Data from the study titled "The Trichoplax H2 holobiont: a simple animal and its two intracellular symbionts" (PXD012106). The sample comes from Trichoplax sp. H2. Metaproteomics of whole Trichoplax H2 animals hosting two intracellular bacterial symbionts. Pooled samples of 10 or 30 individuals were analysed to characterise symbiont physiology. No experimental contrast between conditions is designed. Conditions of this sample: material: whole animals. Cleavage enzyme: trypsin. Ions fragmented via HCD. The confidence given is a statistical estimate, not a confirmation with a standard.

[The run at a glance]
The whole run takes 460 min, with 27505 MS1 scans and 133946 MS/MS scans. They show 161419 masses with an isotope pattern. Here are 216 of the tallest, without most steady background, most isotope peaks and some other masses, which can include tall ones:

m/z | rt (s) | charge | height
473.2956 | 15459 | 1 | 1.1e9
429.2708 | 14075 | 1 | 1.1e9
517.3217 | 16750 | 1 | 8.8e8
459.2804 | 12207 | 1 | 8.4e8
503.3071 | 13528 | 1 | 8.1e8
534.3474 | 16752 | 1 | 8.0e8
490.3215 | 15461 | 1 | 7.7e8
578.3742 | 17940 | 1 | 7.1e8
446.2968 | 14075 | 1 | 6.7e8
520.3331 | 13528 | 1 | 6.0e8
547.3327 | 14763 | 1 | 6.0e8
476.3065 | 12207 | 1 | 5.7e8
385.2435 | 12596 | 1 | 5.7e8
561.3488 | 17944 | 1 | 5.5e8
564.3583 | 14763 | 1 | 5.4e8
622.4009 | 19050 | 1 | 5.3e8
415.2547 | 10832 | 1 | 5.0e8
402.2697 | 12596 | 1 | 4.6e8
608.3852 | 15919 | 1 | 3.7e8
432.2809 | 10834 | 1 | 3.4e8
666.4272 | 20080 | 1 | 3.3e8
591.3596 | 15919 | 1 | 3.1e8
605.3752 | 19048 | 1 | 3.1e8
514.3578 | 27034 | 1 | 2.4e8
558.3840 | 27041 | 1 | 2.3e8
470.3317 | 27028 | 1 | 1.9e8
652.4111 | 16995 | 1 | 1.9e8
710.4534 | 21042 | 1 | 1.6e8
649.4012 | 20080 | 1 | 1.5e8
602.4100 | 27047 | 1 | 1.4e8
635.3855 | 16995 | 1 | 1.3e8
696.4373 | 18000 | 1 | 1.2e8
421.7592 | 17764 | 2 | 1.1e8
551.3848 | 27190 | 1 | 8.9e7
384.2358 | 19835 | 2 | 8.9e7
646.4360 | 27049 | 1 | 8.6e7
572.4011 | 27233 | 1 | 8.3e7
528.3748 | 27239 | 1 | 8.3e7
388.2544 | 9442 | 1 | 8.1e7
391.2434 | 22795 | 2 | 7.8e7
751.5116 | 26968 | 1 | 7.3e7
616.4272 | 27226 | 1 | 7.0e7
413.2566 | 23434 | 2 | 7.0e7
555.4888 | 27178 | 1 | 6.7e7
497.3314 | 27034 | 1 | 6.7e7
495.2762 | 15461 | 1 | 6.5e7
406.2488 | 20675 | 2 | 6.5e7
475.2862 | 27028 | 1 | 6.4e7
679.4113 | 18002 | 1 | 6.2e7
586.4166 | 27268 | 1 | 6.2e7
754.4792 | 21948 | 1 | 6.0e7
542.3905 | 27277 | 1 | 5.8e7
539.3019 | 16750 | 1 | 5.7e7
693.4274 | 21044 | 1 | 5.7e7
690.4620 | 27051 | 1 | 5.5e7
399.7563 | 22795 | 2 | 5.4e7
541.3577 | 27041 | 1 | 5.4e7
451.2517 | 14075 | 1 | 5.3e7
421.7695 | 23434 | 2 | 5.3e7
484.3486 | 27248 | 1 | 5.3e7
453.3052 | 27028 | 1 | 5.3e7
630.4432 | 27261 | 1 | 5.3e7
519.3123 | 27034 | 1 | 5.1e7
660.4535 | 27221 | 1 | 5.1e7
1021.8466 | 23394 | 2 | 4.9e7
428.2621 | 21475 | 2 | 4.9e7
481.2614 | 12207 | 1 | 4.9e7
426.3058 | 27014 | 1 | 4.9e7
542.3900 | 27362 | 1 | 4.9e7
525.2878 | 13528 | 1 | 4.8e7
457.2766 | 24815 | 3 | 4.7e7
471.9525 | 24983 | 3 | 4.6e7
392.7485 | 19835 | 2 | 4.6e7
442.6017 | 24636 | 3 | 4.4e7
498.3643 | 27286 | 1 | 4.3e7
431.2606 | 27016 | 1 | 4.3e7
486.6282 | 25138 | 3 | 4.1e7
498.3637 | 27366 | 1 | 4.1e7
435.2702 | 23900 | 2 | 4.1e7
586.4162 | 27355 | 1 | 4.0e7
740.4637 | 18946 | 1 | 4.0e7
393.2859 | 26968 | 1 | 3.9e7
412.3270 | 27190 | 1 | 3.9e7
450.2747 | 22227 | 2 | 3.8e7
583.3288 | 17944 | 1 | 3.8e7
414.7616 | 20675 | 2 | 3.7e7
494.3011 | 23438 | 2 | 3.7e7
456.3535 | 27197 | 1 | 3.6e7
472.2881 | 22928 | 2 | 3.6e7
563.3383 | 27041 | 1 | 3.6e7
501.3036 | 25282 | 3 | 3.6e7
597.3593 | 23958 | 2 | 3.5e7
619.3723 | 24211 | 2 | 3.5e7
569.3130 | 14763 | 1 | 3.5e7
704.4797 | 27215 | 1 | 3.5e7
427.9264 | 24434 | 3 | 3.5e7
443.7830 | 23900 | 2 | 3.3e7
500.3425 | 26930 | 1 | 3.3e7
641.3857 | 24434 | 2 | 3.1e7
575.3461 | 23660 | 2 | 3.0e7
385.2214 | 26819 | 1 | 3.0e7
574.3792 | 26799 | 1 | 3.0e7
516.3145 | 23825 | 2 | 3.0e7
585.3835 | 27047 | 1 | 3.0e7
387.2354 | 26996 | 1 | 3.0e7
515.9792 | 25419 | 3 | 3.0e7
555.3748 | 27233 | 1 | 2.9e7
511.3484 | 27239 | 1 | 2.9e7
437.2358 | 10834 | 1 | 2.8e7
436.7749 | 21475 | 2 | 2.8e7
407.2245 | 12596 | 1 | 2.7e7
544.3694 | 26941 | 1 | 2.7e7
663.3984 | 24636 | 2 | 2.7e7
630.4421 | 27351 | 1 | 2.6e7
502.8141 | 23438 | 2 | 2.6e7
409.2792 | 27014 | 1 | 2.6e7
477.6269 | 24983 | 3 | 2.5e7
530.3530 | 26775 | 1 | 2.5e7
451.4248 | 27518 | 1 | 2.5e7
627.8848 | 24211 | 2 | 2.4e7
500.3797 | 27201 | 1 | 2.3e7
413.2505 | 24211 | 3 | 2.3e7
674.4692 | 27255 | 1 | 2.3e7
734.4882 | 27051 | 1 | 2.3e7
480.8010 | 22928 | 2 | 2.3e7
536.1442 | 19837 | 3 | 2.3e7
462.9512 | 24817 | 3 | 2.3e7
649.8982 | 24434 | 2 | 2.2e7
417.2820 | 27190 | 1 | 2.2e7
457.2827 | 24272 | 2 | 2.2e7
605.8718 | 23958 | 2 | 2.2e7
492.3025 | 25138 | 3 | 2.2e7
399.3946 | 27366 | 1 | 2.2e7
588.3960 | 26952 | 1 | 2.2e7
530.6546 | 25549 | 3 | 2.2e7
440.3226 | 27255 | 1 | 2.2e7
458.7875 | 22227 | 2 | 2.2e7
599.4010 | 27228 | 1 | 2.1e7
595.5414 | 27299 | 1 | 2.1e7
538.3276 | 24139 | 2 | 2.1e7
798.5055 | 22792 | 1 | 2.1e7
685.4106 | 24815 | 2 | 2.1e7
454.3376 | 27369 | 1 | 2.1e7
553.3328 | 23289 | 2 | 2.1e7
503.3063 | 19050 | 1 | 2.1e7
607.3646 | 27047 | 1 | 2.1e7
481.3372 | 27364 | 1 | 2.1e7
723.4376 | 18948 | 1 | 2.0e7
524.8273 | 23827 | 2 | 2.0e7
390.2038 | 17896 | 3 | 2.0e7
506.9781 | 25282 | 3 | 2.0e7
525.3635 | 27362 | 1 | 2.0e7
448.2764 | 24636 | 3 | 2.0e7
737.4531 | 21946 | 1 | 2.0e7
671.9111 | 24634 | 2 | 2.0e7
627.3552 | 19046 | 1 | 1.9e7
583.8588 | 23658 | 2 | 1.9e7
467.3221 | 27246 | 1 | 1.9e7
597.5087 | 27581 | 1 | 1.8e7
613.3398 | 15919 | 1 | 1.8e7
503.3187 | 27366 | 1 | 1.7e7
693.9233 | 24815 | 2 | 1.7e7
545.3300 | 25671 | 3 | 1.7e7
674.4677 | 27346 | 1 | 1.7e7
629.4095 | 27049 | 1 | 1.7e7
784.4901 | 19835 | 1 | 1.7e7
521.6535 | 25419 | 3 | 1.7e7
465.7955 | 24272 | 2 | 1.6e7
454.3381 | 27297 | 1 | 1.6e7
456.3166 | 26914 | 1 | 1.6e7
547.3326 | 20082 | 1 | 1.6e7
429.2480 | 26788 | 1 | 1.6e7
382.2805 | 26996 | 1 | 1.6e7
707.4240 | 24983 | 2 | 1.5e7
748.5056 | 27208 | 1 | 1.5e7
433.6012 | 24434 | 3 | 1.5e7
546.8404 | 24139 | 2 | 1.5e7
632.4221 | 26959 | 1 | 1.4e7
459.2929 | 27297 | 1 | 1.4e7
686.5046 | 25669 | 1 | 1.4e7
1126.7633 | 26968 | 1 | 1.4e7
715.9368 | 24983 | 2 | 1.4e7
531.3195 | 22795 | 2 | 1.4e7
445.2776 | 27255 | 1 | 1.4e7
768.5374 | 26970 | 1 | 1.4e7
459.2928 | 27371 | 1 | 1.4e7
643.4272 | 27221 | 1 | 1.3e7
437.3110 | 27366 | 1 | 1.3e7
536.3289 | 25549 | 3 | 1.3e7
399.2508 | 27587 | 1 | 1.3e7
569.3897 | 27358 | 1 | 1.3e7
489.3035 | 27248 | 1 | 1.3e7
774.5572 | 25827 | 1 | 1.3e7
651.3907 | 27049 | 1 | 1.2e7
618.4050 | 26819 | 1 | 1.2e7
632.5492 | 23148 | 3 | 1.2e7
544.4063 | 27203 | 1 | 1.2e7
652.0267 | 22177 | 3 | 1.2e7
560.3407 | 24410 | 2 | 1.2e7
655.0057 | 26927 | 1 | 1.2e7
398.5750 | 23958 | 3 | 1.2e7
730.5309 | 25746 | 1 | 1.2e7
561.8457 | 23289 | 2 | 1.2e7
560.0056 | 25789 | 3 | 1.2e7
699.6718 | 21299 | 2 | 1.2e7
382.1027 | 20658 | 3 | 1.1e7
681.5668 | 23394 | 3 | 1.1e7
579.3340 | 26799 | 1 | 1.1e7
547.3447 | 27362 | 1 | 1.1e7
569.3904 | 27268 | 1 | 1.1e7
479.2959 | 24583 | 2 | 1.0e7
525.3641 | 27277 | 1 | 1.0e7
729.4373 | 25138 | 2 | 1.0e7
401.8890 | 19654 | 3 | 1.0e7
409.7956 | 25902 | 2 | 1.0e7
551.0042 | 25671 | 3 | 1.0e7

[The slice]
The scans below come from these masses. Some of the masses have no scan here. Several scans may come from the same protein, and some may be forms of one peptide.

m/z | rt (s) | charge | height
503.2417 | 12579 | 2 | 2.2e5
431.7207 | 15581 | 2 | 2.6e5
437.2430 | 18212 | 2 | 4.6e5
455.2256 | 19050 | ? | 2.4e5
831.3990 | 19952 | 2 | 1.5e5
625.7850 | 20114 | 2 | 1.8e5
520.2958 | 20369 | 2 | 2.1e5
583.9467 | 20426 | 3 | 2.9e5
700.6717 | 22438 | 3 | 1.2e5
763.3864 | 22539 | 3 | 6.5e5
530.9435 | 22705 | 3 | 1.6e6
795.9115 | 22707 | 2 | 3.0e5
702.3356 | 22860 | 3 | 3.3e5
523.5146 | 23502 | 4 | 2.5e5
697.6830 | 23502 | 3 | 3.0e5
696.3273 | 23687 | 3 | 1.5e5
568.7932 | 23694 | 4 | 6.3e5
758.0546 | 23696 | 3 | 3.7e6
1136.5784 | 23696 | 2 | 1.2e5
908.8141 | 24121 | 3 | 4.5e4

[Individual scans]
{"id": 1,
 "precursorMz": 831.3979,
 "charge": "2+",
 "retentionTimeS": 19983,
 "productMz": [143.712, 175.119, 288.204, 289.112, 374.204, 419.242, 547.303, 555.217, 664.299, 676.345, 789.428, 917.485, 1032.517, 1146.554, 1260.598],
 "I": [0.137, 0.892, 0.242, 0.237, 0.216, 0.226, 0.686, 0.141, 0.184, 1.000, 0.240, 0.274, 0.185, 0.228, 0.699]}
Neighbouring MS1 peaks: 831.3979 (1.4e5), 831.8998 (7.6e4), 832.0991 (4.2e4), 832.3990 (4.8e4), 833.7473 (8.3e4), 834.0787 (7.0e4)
Sequence: SSGGLNNDQIEQMIR [very strong, 99%]
From: Uncharacterized protein (TRIADDRAFT_64372, B3SBY2, Trichoplax adhaerens)
Annotated peaks: 175.119 = y1; 288.204 = y2; 289.112 = b4; 419.242 = y3; 547.303 = y4; 676.345 = y5; 789.428 = y6; 917.485 = y7; 1032.517 = y8; 1146.554 = y9; 1260.598 = y10

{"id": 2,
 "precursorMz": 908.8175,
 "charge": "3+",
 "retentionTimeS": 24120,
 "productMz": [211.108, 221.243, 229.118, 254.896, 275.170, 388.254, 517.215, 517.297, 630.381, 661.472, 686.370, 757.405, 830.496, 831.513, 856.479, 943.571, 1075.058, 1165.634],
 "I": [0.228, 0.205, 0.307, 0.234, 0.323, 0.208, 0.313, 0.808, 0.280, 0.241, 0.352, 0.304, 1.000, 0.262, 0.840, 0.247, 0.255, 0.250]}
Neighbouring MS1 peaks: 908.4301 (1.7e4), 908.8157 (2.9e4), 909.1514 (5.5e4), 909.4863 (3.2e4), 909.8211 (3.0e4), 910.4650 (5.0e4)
Sequence: SEDKIIAVYDLGGGTFDISILEIQK [strong, 90%]
From: Uncharacterized protein (TRIADDRAFT_64372, B3SBY2, Trichoplax adhaerens)
Annotated peaks: 229.118 = internal DL; 275.170 = y2; 388.254 = y3; 517.297 = y4; 630.381 = y5; 686.370 = b6; 757.405 = b7; 830.496 = y7; 856.479 = b8; 943.571 = y8

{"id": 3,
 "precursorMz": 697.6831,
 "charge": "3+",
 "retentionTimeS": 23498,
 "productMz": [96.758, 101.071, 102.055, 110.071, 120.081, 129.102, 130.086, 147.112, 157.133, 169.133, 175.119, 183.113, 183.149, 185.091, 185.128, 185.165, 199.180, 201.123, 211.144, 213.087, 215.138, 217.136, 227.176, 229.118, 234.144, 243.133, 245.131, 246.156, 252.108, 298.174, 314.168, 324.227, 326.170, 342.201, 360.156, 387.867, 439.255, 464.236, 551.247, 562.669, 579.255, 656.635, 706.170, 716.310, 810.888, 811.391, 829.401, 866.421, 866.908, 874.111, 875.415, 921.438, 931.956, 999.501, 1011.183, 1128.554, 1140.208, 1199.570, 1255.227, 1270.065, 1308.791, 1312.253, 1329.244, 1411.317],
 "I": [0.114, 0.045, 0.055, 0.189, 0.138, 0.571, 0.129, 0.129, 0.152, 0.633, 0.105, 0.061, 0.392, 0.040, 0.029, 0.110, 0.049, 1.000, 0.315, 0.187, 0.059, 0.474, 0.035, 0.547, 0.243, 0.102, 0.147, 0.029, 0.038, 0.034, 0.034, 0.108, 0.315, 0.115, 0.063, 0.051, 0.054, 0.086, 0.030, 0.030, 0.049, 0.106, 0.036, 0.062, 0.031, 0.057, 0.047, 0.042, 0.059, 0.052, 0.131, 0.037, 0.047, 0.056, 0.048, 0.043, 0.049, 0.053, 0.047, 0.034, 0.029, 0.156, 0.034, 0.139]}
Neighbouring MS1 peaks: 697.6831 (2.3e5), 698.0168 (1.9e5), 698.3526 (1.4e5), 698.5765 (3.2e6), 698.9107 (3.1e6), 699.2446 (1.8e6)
Sequence: DLIEAVNHAEGILHDTESK [very strong, 99%]
From: Uncharacterized protein (TRIADDRAFT_64372, B3SBY2, Trichoplax adhaerens)
Annotated peaks: 102.055 = E immonium; 110.071 = H immonium; 129.102 = y1-H2O; 130.086 = y1-NH3; 147.112 = y1; 201.123 = a2; 229.118 = b2; 234.144 = y2; 314.168 = internal IEA; 342.201 = b3; 464.236 = y4; 579.255 = y5; 716.310 = y6; 810.888 = y15++; 811.391 = y7-H2O; 829.401 = y7; 866.421 = y16-H2O++; 866.908 = y16-NH3++; 875.415 = y16++; 931.956 = y17++; 999.501 = y9; 1128.554 = y10; 1199.570 = y11

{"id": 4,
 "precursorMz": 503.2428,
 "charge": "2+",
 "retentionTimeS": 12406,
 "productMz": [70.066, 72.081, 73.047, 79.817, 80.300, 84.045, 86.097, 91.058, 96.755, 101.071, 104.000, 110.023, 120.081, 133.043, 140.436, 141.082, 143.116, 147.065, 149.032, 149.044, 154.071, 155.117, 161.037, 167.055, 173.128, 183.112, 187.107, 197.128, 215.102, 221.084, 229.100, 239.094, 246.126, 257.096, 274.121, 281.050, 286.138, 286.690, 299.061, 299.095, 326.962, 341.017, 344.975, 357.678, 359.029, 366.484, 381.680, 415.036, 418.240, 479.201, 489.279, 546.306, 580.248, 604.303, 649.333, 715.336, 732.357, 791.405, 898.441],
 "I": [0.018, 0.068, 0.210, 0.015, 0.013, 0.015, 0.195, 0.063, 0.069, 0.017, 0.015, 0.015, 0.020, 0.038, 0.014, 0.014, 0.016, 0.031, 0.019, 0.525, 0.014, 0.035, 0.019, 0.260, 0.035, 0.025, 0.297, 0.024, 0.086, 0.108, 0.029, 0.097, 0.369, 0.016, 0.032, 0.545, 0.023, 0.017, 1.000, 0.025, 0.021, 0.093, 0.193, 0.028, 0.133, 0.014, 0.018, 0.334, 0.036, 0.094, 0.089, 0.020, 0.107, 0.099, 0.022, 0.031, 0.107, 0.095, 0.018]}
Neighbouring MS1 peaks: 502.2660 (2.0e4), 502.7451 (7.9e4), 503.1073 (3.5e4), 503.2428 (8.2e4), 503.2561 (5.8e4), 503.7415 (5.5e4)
Sequence: C(cam)LQDAGVSR [very strong, 99%]
From: Uncharacterized protein (TRIADDRAFT_64372, B3SBY2, Trichoplax adhaerens)
Annotated peaks: 72.081 = V immonium; 84.045 = Q-NH3 immonium; 86.097 = L/I immonium; 101.071 = Q immonium; 133.043 = a1; 246.126 = a2; 274.121 = b2; 357.678 = y7-H2O++; 418.240 = y4; 489.279 = y5; 604.303 = y6; 715.336 = y7-NH3; 732.357 = y7

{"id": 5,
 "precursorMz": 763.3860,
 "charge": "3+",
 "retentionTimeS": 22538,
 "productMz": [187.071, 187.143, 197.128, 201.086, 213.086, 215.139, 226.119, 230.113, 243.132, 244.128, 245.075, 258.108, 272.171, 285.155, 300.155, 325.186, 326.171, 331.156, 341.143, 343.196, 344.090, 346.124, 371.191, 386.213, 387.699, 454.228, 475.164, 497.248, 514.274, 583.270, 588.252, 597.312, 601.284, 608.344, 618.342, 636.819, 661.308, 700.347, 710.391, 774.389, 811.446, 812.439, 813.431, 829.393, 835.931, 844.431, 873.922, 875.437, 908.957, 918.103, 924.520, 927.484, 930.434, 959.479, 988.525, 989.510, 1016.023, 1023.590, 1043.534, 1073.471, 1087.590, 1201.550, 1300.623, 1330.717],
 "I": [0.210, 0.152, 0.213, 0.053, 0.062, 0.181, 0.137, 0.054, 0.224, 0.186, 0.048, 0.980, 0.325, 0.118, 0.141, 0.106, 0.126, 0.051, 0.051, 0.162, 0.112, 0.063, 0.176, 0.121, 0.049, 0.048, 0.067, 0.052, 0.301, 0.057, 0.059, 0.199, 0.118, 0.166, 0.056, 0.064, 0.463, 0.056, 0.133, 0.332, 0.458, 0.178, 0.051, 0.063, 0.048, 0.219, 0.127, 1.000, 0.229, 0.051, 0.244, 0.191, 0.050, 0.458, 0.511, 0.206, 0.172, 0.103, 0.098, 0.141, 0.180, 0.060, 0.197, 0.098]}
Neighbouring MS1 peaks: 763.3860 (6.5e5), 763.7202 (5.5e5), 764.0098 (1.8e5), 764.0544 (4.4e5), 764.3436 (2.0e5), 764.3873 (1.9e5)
Sequence: AGELTEDEIDKVITIM(ox)QNPR [very strong, 99%]
From: Small ribosomal subunit protein uS13 (TRIADDRAFT_35456, B3RN79, Trichoplax adhaerens)
Annotated peaks: 187.071 = internal GE; 187.143 = internal LT-CO; 197.128 = internal LT-H2O; 215.139 = internal LT; 230.113 = a3; 243.132 = internal EL; 244.128 = internal DK; 245.075 = internal ED; 258.108 = b3; 272.171 = y2; 300.155 = internal GEL; 331.156 = y5++; 343.196 = a4; 346.124 = internal TED; 371.191 = b4; 386.213 = y3; 387.699 = y6++; 454.228 = b5-H2O; 475.164 = internal TEDE; 497.248 = y4-NH3; 514.274 = y4; 583.270 = b6-H2O; 597.312 = y5-CH4SO; 601.284 = b6; 608.344 = y10++; 661.308 = y5; 710.391 = y6-CH4SO; 774.389 = y6; 812.439 = y14-CH4SO++; 835.931 = y14-NH3++; 844.431 = y14++; 875.437 = y7; 908.957 = y15++; 924.520 = y8-CH4SO; 927.484 = y16-CH4SO++; 959.479 = y16++; 988.525 = y8; 1016.023 = y17++; 1023.590 = y9-CH4SO; 1073.471 = b10; 1087.590 = y9; 1201.550 = b11; 1300.623 = b12; 1330.717 = y11

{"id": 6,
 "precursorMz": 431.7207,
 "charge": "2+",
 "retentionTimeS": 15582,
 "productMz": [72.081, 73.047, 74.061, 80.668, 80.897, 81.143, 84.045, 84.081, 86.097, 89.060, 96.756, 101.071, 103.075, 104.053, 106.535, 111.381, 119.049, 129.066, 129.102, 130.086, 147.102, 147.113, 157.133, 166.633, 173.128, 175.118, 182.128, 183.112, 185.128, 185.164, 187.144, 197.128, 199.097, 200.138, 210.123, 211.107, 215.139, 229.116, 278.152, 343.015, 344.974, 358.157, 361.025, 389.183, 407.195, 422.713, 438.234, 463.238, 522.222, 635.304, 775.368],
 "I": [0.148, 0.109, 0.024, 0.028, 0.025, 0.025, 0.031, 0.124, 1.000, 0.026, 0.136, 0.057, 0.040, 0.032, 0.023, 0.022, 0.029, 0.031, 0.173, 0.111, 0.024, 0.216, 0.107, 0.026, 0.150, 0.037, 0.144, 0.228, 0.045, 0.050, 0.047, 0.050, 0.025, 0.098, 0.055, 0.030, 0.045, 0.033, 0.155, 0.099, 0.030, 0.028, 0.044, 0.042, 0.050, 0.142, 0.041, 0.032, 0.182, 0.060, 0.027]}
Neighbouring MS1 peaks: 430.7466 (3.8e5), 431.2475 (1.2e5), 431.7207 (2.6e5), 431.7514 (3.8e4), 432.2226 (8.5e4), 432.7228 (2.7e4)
Sequence: QVIDEMK [strong, 95%]
From: Uncharacterized protein (TRIADDRAFT_61267, B3SAI1, Trichoplax adhaerens)
Annotated peaks: 72.081 = V immonium; 84.045 = E-H2O immonium; 84.081 = K-NH3 immonium; 86.097 = L/I immonium; 101.071 = a1; 104.053 = M immonium; 129.102 = y1-H2O; 130.086 = y1-NH3; 147.113 = y1; 200.138 = a2; 210.123 = b2-H2O; 211.107 = b2-NH3; 229.116 = internal ID; 278.152 = y2; 358.157 = internal IDE; 389.183 = y3-H2O; 407.195 = y3; 422.713 = precursor-H2O++; 438.234 = b4-H2O; 522.222 = y4; 635.304 = y5

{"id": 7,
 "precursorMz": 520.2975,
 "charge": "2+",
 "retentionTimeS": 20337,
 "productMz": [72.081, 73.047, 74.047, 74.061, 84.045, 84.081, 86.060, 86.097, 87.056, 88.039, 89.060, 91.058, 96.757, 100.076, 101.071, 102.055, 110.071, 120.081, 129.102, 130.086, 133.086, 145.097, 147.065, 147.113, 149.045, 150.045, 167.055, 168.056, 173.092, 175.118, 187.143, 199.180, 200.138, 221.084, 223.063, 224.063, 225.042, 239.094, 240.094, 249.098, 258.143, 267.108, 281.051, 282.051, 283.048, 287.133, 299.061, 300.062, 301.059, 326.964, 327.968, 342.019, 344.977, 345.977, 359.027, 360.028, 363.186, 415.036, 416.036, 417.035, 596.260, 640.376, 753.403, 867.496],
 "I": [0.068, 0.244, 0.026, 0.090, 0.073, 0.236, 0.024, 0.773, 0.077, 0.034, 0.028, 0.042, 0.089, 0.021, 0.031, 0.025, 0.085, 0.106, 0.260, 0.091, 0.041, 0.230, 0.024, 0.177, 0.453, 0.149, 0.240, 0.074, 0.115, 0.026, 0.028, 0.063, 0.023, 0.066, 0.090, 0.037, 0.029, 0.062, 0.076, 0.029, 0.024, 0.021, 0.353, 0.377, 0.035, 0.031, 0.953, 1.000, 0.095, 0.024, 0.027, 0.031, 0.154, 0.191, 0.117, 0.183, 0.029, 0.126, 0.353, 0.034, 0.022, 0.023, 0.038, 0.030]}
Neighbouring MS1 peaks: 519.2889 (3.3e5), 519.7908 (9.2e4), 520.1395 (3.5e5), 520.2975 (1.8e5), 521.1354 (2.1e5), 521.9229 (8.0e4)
Sequence: TANIDKHIK [strong, 85%]; else something unlisted [very weak, 15%]
From: Uncharacterized protein (TRIADDRAFT_61267, B3SAI1, Trichoplax adhaerens)
Annotated peaks: 74.061 = a1; 84.081 = K-NH3 immonium; 86.097 = L/I immonium; 87.056 = N immonium; 88.039 = D immonium; 110.071 = H immonium; 129.102 = y1-H2O; 130.086 = y1-NH3; 145.097 = a2; 147.113 = y1; 173.092 = b2; 287.133 = b3; 640.376 = y5; 867.496 = y7

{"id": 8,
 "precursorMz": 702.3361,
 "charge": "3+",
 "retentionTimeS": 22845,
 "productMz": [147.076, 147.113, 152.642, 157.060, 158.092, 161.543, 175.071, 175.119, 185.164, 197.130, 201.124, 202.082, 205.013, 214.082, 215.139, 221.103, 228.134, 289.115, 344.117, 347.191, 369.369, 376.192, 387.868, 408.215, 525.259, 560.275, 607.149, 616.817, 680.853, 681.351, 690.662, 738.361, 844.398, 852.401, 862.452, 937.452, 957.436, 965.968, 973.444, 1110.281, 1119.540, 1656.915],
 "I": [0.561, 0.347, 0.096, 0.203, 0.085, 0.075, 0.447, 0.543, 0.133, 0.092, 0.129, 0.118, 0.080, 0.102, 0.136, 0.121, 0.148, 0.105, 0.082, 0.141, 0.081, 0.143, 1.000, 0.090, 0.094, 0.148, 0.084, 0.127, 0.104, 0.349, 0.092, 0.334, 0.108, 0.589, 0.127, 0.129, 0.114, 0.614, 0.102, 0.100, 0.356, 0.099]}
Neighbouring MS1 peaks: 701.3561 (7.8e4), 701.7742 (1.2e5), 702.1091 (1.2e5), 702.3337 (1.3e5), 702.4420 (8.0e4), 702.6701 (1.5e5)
Against scan 1, the neutral mass is about 443.21 Da heavier. Recurring here: scan 1's b4. Moved by the same mass: scan 1's y3 to 862.452 (y7 here), y5 to 1119.540 (y9 here).
Sequence: SSGGLNNDQIEQMIRDAEK [very strong, 99%]
From: Uncharacterized protein (TRIADDRAFT_64372, B3SBY2, Trichoplax adhaerens)
Annotated peaks: 147.076 = a2; 147.113 = y1; 157.060 = b2-H2O; 175.071 = b2; 202.082 = internal SGG; 214.082 = b3-H2O; 228.134 = internal LN; 289.115 = b4; 344.117 = internal NND; 347.191 = y3; 560.275 = y9++; 616.817 = y10++; 680.853 = y11++; 738.361 = y12++; 852.401 = y14++; 862.452 = y7; 937.452 = y16++; 965.968 = y17++; 1119.540 = y9

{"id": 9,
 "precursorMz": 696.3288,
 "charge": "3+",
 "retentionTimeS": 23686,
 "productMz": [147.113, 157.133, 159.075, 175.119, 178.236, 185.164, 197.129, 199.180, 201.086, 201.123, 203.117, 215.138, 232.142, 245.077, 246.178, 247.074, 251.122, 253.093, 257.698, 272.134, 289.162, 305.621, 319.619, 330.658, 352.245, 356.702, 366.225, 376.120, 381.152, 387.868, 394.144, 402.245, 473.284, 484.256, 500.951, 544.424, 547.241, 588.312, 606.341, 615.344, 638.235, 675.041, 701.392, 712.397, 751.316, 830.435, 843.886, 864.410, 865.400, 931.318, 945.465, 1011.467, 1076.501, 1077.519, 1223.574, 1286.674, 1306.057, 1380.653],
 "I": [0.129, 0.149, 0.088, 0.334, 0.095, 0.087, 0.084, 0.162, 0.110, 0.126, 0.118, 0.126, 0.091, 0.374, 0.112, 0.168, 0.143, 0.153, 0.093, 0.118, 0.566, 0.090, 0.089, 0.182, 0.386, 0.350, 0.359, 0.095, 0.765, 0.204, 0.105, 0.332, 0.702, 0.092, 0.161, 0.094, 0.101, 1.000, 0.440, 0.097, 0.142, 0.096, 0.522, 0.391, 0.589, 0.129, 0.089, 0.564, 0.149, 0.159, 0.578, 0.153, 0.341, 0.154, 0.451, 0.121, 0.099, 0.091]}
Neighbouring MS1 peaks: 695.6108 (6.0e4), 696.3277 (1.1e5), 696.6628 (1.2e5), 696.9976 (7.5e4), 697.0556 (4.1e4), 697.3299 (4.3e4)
Sequence: DHQPC(cam)IIFMDEIDAIGGR [very strong, 99%]
From: AAA+ ATPase domain-containing protein (TRIADDRAFT_63181, B3RLH5, Trichoplax adhaerens)
Annotated peaks: 175.119 = y1; 232.142 = y2; 245.077 = internal DE; 247.074 = internal MD; 253.093 = b2; 272.134 = y3-NH3; 289.162 = y3; 319.619 = b5++; 376.120 = internal MDE; 381.152 = b3; 394.144 = internal FMD; 402.245 = y4; 473.284 = y5; 484.256 = internal PC(cam)II; 588.312 = y6; 638.235 = b5; 701.392 = y7; 751.316 = b6; 830.435 = y8; 864.410 = b7; 945.465 = y9; 1011.467 = b8; 1076.501 = y10; 1223.574 = y11

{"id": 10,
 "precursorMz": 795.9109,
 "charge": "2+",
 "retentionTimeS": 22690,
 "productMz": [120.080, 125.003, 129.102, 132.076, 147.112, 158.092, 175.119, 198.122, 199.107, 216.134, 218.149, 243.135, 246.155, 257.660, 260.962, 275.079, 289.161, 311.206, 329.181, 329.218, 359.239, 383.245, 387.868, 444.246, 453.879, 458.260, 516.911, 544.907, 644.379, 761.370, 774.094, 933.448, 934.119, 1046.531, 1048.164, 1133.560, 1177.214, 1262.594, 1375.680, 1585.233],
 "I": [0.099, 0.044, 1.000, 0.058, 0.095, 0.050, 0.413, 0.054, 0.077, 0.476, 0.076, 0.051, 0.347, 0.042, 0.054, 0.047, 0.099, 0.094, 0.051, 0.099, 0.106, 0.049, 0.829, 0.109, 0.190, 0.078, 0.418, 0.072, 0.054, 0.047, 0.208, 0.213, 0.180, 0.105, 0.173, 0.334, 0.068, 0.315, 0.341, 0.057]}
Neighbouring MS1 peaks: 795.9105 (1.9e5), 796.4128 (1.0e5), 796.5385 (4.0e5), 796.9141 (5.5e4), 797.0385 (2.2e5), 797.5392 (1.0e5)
Sequence: SKLESLC(cam)EELINR [very strong, 99%]
From: Uncharacterized protein (TRIADDRAFT_64372, B3SBY2, Trichoplax adhaerens)
Annotated peaks: 158.092 = y1-NH3; 175.119 = y1; 198.122 = b2-H2O; 199.107 = b2-NH3; 216.134 = b2; 289.161 = y2; 311.206 = b3-H2O; 329.218 = b3; 458.260 = b4; 933.448 = y7; 1046.531 = y8; 1133.560 = y9; 1262.594 = y10; 1375.680 = y11

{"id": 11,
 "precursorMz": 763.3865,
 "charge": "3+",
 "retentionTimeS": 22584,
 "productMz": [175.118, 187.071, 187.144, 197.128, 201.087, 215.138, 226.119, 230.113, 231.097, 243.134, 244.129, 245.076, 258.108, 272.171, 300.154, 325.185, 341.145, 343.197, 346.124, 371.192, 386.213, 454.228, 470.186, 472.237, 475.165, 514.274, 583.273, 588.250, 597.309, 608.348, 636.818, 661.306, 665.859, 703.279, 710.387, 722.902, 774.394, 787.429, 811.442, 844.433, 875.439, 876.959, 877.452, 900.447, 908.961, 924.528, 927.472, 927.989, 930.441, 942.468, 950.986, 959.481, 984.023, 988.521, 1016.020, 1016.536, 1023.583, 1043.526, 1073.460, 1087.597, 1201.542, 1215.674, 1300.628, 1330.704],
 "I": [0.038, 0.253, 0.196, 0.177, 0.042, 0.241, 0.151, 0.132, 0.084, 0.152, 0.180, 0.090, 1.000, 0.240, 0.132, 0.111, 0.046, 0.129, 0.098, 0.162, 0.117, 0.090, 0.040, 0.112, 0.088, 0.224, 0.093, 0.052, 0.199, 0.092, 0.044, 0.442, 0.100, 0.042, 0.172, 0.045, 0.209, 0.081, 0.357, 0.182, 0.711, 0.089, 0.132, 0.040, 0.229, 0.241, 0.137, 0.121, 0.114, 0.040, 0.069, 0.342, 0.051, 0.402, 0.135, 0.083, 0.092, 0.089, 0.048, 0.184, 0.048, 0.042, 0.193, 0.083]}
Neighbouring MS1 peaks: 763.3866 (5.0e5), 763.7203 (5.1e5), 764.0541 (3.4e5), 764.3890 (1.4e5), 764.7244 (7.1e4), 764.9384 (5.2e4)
Same precursor as scan 5. Shared peaks include that scan's y8, y9, y10++, y11, y14++, y15++, y16++ and y17++.
Sequence: AGELTEDEIDKVITIM(ox)QNPR [very strong, 99%]
From: Small ribosomal subunit protein uS13 (TRIADDRAFT_35456, B3RN79, Trichoplax adhaerens)
Annotated peaks: 175.118 = y1; 187.071 = internal GE; 187.144 = internal LT-CO; 197.128 = internal LT-H2O; 215.138 = internal LT; 230.113 = a3; 231.097 = internal TE; 243.134 = internal EL; 244.129 = internal DK; 245.076 = internal ED; 258.108 = b3; 272.171 = y2; 300.154 = internal GEL; 343.197 = a4; 346.124 = internal TED; 371.192 = b4; 386.213 = y3; 454.228 = b5-H2O; 472.237 = b5; 475.165 = internal TEDE; 514.274 = y4; 583.273 = b6-H2O; 597.309 = y5-CH4SO; 608.348 = y10++; 661.306 = y5; 665.859 = y11++; 774.394 = y6; 811.442 = y7-CH4SO; 844.433 = y14++; 875.439 = y7; 876.959 = y15-CH4SO++; 900.447 = y15-NH3++; 908.961 = y15++; 924.528 = y8-CH4SO; 959.481 = y16++; 984.023 = y17-CH4SO++; 988.521 = y8; 1016.020 = y17++; 1073.460 = b10; 1087.597 = y9; 1201.542 = b11; 1215.674 = y10; 1300.628 = b12; 1330.704 = y11

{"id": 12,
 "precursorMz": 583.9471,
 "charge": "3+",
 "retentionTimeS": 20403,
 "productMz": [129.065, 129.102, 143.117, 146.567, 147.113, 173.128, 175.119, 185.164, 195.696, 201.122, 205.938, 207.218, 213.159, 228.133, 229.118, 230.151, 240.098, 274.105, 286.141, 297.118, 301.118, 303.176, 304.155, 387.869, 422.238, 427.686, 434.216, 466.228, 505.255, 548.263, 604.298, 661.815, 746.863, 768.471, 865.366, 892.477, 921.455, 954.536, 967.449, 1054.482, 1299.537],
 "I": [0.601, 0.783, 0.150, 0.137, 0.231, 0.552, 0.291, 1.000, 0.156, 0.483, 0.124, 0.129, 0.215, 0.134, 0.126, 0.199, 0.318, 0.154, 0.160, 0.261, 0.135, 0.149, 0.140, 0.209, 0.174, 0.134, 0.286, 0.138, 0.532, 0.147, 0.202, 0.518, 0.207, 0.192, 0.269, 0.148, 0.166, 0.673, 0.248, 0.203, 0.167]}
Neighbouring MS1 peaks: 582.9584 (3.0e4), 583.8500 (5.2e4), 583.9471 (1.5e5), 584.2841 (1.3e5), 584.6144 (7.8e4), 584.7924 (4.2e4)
Sequence: EQGLDLTKDNMAMQR [very strong, 99%]
From: Uncharacterized protein (TRIADDRAFT_64372, B3SBY2, Trichoplax adhaerens)
Annotated peaks: 175.119 = y1; 240.098 = b2-H2O; 286.141 = internal GLD; 297.118 = b3-H2O; 303.176 = y2; 434.216 = y3; 505.255 = y4; 604.298 = y10++; 661.815 = y11++; 746.863 = y13++; 865.366 = y7

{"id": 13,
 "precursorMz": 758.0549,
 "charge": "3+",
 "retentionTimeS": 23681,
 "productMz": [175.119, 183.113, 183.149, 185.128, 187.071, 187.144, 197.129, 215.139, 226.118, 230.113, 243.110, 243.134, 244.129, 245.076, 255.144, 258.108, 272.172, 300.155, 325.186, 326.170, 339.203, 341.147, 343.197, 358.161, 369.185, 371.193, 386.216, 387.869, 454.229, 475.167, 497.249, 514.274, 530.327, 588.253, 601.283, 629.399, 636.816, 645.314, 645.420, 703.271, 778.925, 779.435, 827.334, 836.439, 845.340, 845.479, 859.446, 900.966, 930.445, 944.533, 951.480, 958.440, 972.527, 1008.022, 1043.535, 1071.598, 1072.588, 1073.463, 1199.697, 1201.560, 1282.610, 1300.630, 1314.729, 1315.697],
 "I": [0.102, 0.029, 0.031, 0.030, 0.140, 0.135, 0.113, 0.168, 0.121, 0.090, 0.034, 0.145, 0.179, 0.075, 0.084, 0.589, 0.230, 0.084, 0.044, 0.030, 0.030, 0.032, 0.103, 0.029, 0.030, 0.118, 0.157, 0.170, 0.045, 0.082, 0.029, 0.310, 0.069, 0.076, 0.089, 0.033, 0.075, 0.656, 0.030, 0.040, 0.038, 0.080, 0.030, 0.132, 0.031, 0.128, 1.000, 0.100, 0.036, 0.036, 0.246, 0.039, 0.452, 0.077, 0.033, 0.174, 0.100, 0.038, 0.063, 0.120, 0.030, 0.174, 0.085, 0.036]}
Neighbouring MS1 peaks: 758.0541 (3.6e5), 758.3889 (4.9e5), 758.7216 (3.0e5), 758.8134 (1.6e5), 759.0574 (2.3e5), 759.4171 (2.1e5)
Against scan 5, this peptide measures about 15.99 Da lighter. Recurring here: that scan's b4, b6, b10, b11, b12, y2, y3 and y4. Shifted by that mass: scan 5's y5 to 645.314, y7 to 859.446, y8 to 972.527, y9 to 1071.598, y11 to 1314.729.
Sequence: AGELTEDEIDKVITIMQNPR [very strong, 99%]
From: Small ribosomal subunit protein uS13 (TRIADDRAFT_35456, B3RN79, Trichoplax adhaerens)
Annotated peaks: 175.119 = y1; 187.071 = internal GE; 187.144 = internal LT-CO; 197.129 = internal LT-H2O; 215.139 = internal LT; 230.113 = a3; 243.110 = internal QN; 243.134 = internal EL; 244.129 = internal DK; 245.076 = internal ED; 255.144 = y2-NH3; 258.108 = b3; 272.172 = y2; 300.155 = internal GEL; 343.197 = a4; 358.161 = internal DEI; 369.185 = y3-NH3; 371.193 = b4; 386.216 = y3; 454.229 = b5-H2O; 475.167 = internal TEDE; 497.249 = y4-NH3; 514.274 = y4; 601.283 = b6; 645.314 = y5; 778.925 = y13++; 827.334 = b8-H2O; 836.439 = y14++; 859.446 = y7; 900.966 = y15++; 930.445 = a9; 951.480 = y16++; 958.440 = b9; 972.527 = y8; 1008.022 = y17++; 1071.598 = y9; 1073.463 = b10; 1199.697 = y10; 1201.560 = b11; 1282.610 = b12-H2O; 1300.630 = b12; 1314.729 = y11

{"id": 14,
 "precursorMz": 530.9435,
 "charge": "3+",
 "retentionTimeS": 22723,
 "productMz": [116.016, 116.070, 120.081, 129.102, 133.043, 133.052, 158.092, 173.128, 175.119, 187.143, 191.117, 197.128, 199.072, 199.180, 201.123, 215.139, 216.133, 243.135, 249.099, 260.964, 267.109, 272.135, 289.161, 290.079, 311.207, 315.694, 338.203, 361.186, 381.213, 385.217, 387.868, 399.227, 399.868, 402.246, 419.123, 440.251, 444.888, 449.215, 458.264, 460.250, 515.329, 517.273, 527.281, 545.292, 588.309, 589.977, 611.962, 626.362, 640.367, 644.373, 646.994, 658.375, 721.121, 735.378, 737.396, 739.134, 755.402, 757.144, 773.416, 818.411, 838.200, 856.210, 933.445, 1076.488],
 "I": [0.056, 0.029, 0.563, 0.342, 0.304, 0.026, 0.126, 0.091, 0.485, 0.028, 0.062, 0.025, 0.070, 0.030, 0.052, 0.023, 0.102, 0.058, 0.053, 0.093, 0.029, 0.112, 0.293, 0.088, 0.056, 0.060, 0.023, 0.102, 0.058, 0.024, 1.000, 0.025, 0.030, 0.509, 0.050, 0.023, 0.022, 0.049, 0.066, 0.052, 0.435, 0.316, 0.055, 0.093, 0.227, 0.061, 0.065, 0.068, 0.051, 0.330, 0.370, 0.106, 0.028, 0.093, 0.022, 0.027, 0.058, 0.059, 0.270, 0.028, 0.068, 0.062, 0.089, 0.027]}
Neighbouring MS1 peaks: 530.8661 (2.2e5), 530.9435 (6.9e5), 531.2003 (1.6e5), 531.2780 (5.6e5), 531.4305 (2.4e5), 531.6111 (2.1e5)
Same neutral mass as scan 10, in a different charge state. The peaks in common include scan 10's b2, b4, y1, y2 and y7.
Sequence: SKLESLC(cam)EELINR [very strong, 99%]
From: Uncharacterized protein (TRIADDRAFT_64372, B3SBY2, Trichoplax adhaerens)
Annotated peaks: 133.043 = C(cam) immonium; 158.092 = y1-NH3; 173.128 = internal SL-CO; 175.119 = y1; 201.123 = internal SL; 215.139 = internal LE-CO; 216.133 = b2; 243.135 = internal LE; 272.135 = y2-NH3; 289.161 = y2; 290.079 = internal C(cam)E; 311.207 = b3-H2O; 385.217 = y3-NH3; 402.246 = y3; 419.123 = internal C(cam)EE; 440.251 = b4-H2O; 458.264 = b4; 515.329 = y4; 527.281 = b5-H2O; 545.292 = b5; 626.362 = y5-H2O; 640.367 = b6-H2O; 644.373 = y5; 658.375 = b6; 755.402 = y6-H2O; 773.416 = y6; 818.411 = b7; 933.445 = y7; 1076.488 = b9

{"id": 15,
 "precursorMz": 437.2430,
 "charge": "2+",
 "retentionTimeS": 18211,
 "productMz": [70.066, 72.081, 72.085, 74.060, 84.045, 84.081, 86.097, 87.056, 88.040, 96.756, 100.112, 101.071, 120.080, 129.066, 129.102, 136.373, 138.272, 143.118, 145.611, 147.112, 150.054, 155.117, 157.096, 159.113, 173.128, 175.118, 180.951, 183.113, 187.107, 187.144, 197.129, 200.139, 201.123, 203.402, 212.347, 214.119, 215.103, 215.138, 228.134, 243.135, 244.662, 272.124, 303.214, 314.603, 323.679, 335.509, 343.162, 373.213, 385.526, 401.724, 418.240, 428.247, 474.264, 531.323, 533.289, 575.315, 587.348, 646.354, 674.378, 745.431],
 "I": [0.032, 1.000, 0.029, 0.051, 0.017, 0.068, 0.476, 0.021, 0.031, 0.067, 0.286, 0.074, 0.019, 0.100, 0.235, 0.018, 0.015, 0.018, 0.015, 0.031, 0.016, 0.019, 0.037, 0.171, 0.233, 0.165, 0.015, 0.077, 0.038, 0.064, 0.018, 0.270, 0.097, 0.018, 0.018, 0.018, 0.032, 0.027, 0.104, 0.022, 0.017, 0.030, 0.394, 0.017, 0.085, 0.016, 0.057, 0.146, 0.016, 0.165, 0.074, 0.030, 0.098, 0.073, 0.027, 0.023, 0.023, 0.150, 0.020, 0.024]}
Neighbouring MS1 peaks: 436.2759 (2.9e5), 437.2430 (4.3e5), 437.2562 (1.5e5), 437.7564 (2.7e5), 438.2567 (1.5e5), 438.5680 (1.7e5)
Sequence: AGVDIDKR [strong, 95%]
From: Small ribosomal subunit protein uS13 (TRIADDRAFT_35456, B3RN79, Trichoplax adhaerens)
Annotated peaks: 72.081 = V immonium; 84.081 = K-NH3 immonium; 86.097 = L/I immonium; 88.040 = D immonium; 101.071 = a2; 129.066 = b2; 129.102 = internal GV-CO; 157.096 = internal GV; 175.118 = y1; 187.107 = internal VD-CO; 200.139 = a3; 215.103 = internal VD; 228.134 = b3; 272.124 = internal GVD; 303.214 = y2; 323.679 = y5++; 343.162 = b4; 373.213 = y6++; 401.724 = y7++; 418.240 = y3; 531.323 = y4; 646.354 = y5

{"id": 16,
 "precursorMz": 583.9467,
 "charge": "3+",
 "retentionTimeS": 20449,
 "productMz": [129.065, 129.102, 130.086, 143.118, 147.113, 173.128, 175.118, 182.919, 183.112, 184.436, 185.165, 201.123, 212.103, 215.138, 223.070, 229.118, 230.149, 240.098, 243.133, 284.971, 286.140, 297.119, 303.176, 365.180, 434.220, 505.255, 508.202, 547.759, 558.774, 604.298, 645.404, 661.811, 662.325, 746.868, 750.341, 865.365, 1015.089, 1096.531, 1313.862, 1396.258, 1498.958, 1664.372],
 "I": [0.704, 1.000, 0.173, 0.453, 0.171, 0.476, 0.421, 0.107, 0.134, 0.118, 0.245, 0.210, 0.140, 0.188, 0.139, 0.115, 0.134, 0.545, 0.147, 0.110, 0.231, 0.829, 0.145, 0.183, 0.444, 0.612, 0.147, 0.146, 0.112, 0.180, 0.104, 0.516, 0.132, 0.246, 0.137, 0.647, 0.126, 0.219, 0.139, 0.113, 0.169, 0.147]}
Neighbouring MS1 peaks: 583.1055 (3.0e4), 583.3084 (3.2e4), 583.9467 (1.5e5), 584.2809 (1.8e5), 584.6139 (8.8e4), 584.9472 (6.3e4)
Same precursor as scan 12. The peaks in common include scan 12's y1, y2, y3, y4, y7, y10++, y11++ and y13++.
Sequence: EQGLDLTKDNMAMQR [very strong, 99%]
From: Uncharacterized protein (TRIADDRAFT_64372, B3SBY2, Trichoplax adhaerens)
Annotated peaks: 175.118 = y1; 201.123 = internal LD-CO; 215.138 = internal LT; 229.118 = internal LD; 230.149 = internal TK; 240.098 = b2-H2O; 286.140 = internal GLD; 297.119 = b3-H2O; 303.176 = y2; 434.220 = y3; 505.255 = y4; 547.759 = y9++; 604.298 = y10++; 661.811 = y11++; 746.868 = y13++; 750.341 = y6; 865.365 = y7; 1096.531 = b10-H2O

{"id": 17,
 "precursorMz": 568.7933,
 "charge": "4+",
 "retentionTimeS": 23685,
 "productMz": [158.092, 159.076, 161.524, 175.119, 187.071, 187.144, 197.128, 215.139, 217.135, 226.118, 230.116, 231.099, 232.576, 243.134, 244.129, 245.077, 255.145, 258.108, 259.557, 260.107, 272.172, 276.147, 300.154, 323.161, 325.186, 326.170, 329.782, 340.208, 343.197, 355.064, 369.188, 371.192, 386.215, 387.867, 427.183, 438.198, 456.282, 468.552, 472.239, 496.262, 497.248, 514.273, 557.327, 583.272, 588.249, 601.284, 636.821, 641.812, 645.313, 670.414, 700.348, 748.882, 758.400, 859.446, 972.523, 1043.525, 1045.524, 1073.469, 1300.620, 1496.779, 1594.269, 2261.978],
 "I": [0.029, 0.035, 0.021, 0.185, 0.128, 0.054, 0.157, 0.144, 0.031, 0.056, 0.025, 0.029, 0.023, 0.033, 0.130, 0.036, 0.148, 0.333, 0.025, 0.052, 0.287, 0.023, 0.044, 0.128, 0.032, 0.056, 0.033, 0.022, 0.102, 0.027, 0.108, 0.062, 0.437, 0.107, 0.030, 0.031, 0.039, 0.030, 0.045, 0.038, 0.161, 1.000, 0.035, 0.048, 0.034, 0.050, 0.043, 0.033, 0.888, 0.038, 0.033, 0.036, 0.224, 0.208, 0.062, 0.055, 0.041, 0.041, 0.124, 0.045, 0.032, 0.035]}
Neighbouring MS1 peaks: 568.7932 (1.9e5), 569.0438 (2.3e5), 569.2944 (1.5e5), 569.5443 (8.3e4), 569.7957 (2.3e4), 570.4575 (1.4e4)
The same neutral mass as scan 13, at another charge and at about the same time. Shared peaks include that scan's b12, y1, y2, y3, y4, y5, y7 and y8.
Sequence: AGELTEDEIDKVITIMQNPR [very strong, 99%]
From: Small ribosomal subunit protein uS13 (TRIADDRAFT_35456, B3RN79, Trichoplax adhaerens)
Annotated peaks: 158.092 = y1-NH3; 159.076 = internal GE-CO; 175.119 = y1; 187.071 = internal GE; 187.144 = internal LT-CO; 197.128 = internal LT-H2O; 215.139 = internal LT; 230.116 = a3; 231.099 = internal TE; 243.134 = internal EL; 244.129 = internal DK; 245.077 = internal ED; 255.145 = y2-NH3; 258.108 = b3; 260.107 = internal MQ; 272.172 = y2; 300.154 = internal GEL; 323.161 = y5++; 343.197 = a4; 369.188 = y3-NH3; 371.192 = b4; 386.215 = y3; 456.282 = internal IDKV; 472.239 = b5; 496.262 = y4-H2O; 497.248 = y4-NH3; 514.273 = y4; 583.272 = b6-H2O; 601.284 = b6; 641.812 = b12-H2O++; 645.313 = y5; 748.882 = b14-H2O++; 758.400 = y6; 859.446 = y7; 972.523 = y8; 1073.469 = b10; 1300.620 = b12

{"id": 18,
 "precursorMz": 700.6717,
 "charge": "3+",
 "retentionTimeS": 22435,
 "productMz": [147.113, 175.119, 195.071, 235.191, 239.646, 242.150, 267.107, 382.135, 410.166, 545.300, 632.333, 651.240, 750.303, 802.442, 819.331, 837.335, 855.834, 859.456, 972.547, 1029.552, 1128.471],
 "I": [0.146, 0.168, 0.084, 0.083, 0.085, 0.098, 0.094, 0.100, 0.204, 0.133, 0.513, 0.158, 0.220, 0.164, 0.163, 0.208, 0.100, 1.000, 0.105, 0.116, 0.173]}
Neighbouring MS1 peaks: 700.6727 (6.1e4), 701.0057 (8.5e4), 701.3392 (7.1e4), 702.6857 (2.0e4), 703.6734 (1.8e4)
Sequence: HEDPGDVSFSGIGGLSEQIR [very strong, 99%]
From: AAA+ ATPase domain-containing protein (TRIADDRAFT_63181, B3RLH5, Trichoplax adhaerens)
Annotated peaks: 175.119 = y1; 242.150 = internal QI; 267.107 = b2; 382.135 = b3; 410.166 = b8-H2O++; 545.300 = y4; 632.333 = y5; 651.240 = b6; 750.303 = b7; 802.442 = y7; 819.331 = b8-H2O; 837.335 = b8; 859.456 = y8; 972.547 = y9; 1029.552 = y10; 1128.471 = b11

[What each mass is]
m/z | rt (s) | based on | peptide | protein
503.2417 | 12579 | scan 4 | C(cam)LQDAGVSR | Uncharacterized protein (B3SBY2)
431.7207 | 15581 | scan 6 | QVIDEMK | Uncharacterized protein (B3SAI1)
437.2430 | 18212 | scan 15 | AGVDIDKR | Small ribosomal subunit protein uS13 (B3RN79)
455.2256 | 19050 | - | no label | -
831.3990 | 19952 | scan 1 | SSGGLNNDQIEQMIR | Uncharacterized protein (B3SBY2)
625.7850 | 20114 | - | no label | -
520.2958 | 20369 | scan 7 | TANIDKHIK | Uncharacterized protein (B3SAI1)
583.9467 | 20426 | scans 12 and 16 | EQGLDLTKDNMAMQR | Uncharacterized protein (B3SBY2)
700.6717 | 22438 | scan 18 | HEDPGDVSFSGIGGLSEQIR | AAA+ ATPase domain-containing protein (B3RLH5)
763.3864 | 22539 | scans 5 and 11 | AGELTEDEIDKVITIM(ox)QNPR | Small ribosomal subunit protein uS13 (B3RN79)
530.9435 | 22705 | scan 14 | SKLESLC(cam)EELINR | Uncharacterized protein (B3SBY2)
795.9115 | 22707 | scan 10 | SKLESLC(cam)EELINR | Uncharacterized protein (B3SBY2)
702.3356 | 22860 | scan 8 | SSGGLNNDQIEQMIRDAEK | Uncharacterized protein (B3SBY2)
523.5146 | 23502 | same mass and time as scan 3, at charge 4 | DLIEAVNHAEGILHDTESK | Uncharacterized protein (B3SBY2)
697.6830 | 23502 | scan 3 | DLIEAVNHAEGILHDTESK | Uncharacterized protein (B3SBY2)
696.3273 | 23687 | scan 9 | DHQPC(cam)IIFMDEIDAIGGR | AAA+ ATPase domain-containing protein (B3RLH5)
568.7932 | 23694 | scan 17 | AGELTEDEIDKVITIMQNPR | Small ribosomal subunit protein uS13 (B3RN79)
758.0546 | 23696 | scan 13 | AGELTEDEIDKVITIMQNPR | Small ribosomal subunit protein uS13 (B3RN79)
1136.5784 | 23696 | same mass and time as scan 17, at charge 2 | AGELTEDEIDKVITIMQNPR | Small ribosomal subunit protein uS13 (B3RN79)
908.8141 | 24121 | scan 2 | SEDKIIAVYDLGGGTFDISILEIQK | Uncharacterized protein (B3SBY2)

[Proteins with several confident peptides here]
- Scans 1, 2, 3, 4, 8, 10, 12, 14 and 16: 7 peptides of Uncharacterized protein (TRIADDRAFT_64372, B3SBY2, Trichoplax adhaerens). These scans cover residues 193-217, 251-265, 307-319, 327-335, 477-495 and 505-523 of its 603 residues.
- Scans 5, 11, 13, 15 and 17: 2 peptides of Small ribosomal subunit protein uS13 (TRIADDRAFT_35456, B3RN79, Trichoplax adhaerens). These scans cover residues 49-76 of its 153 residues.
- Scans 6 and 7: 2 peptides of Uncharacterized protein (TRIADDRAFT_61267, B3SAI1, Trichoplax adhaerens). These scans cover residues 71-86 of its 154 residues.
- Scans 9 and 18: 2 peptides of AAA+ ATPase domain-containing protein (TRIADDRAFT_63181, B3RLH5, Trichoplax adhaerens). These scans cover residues 122-141 and 222-239 of its 387 residues.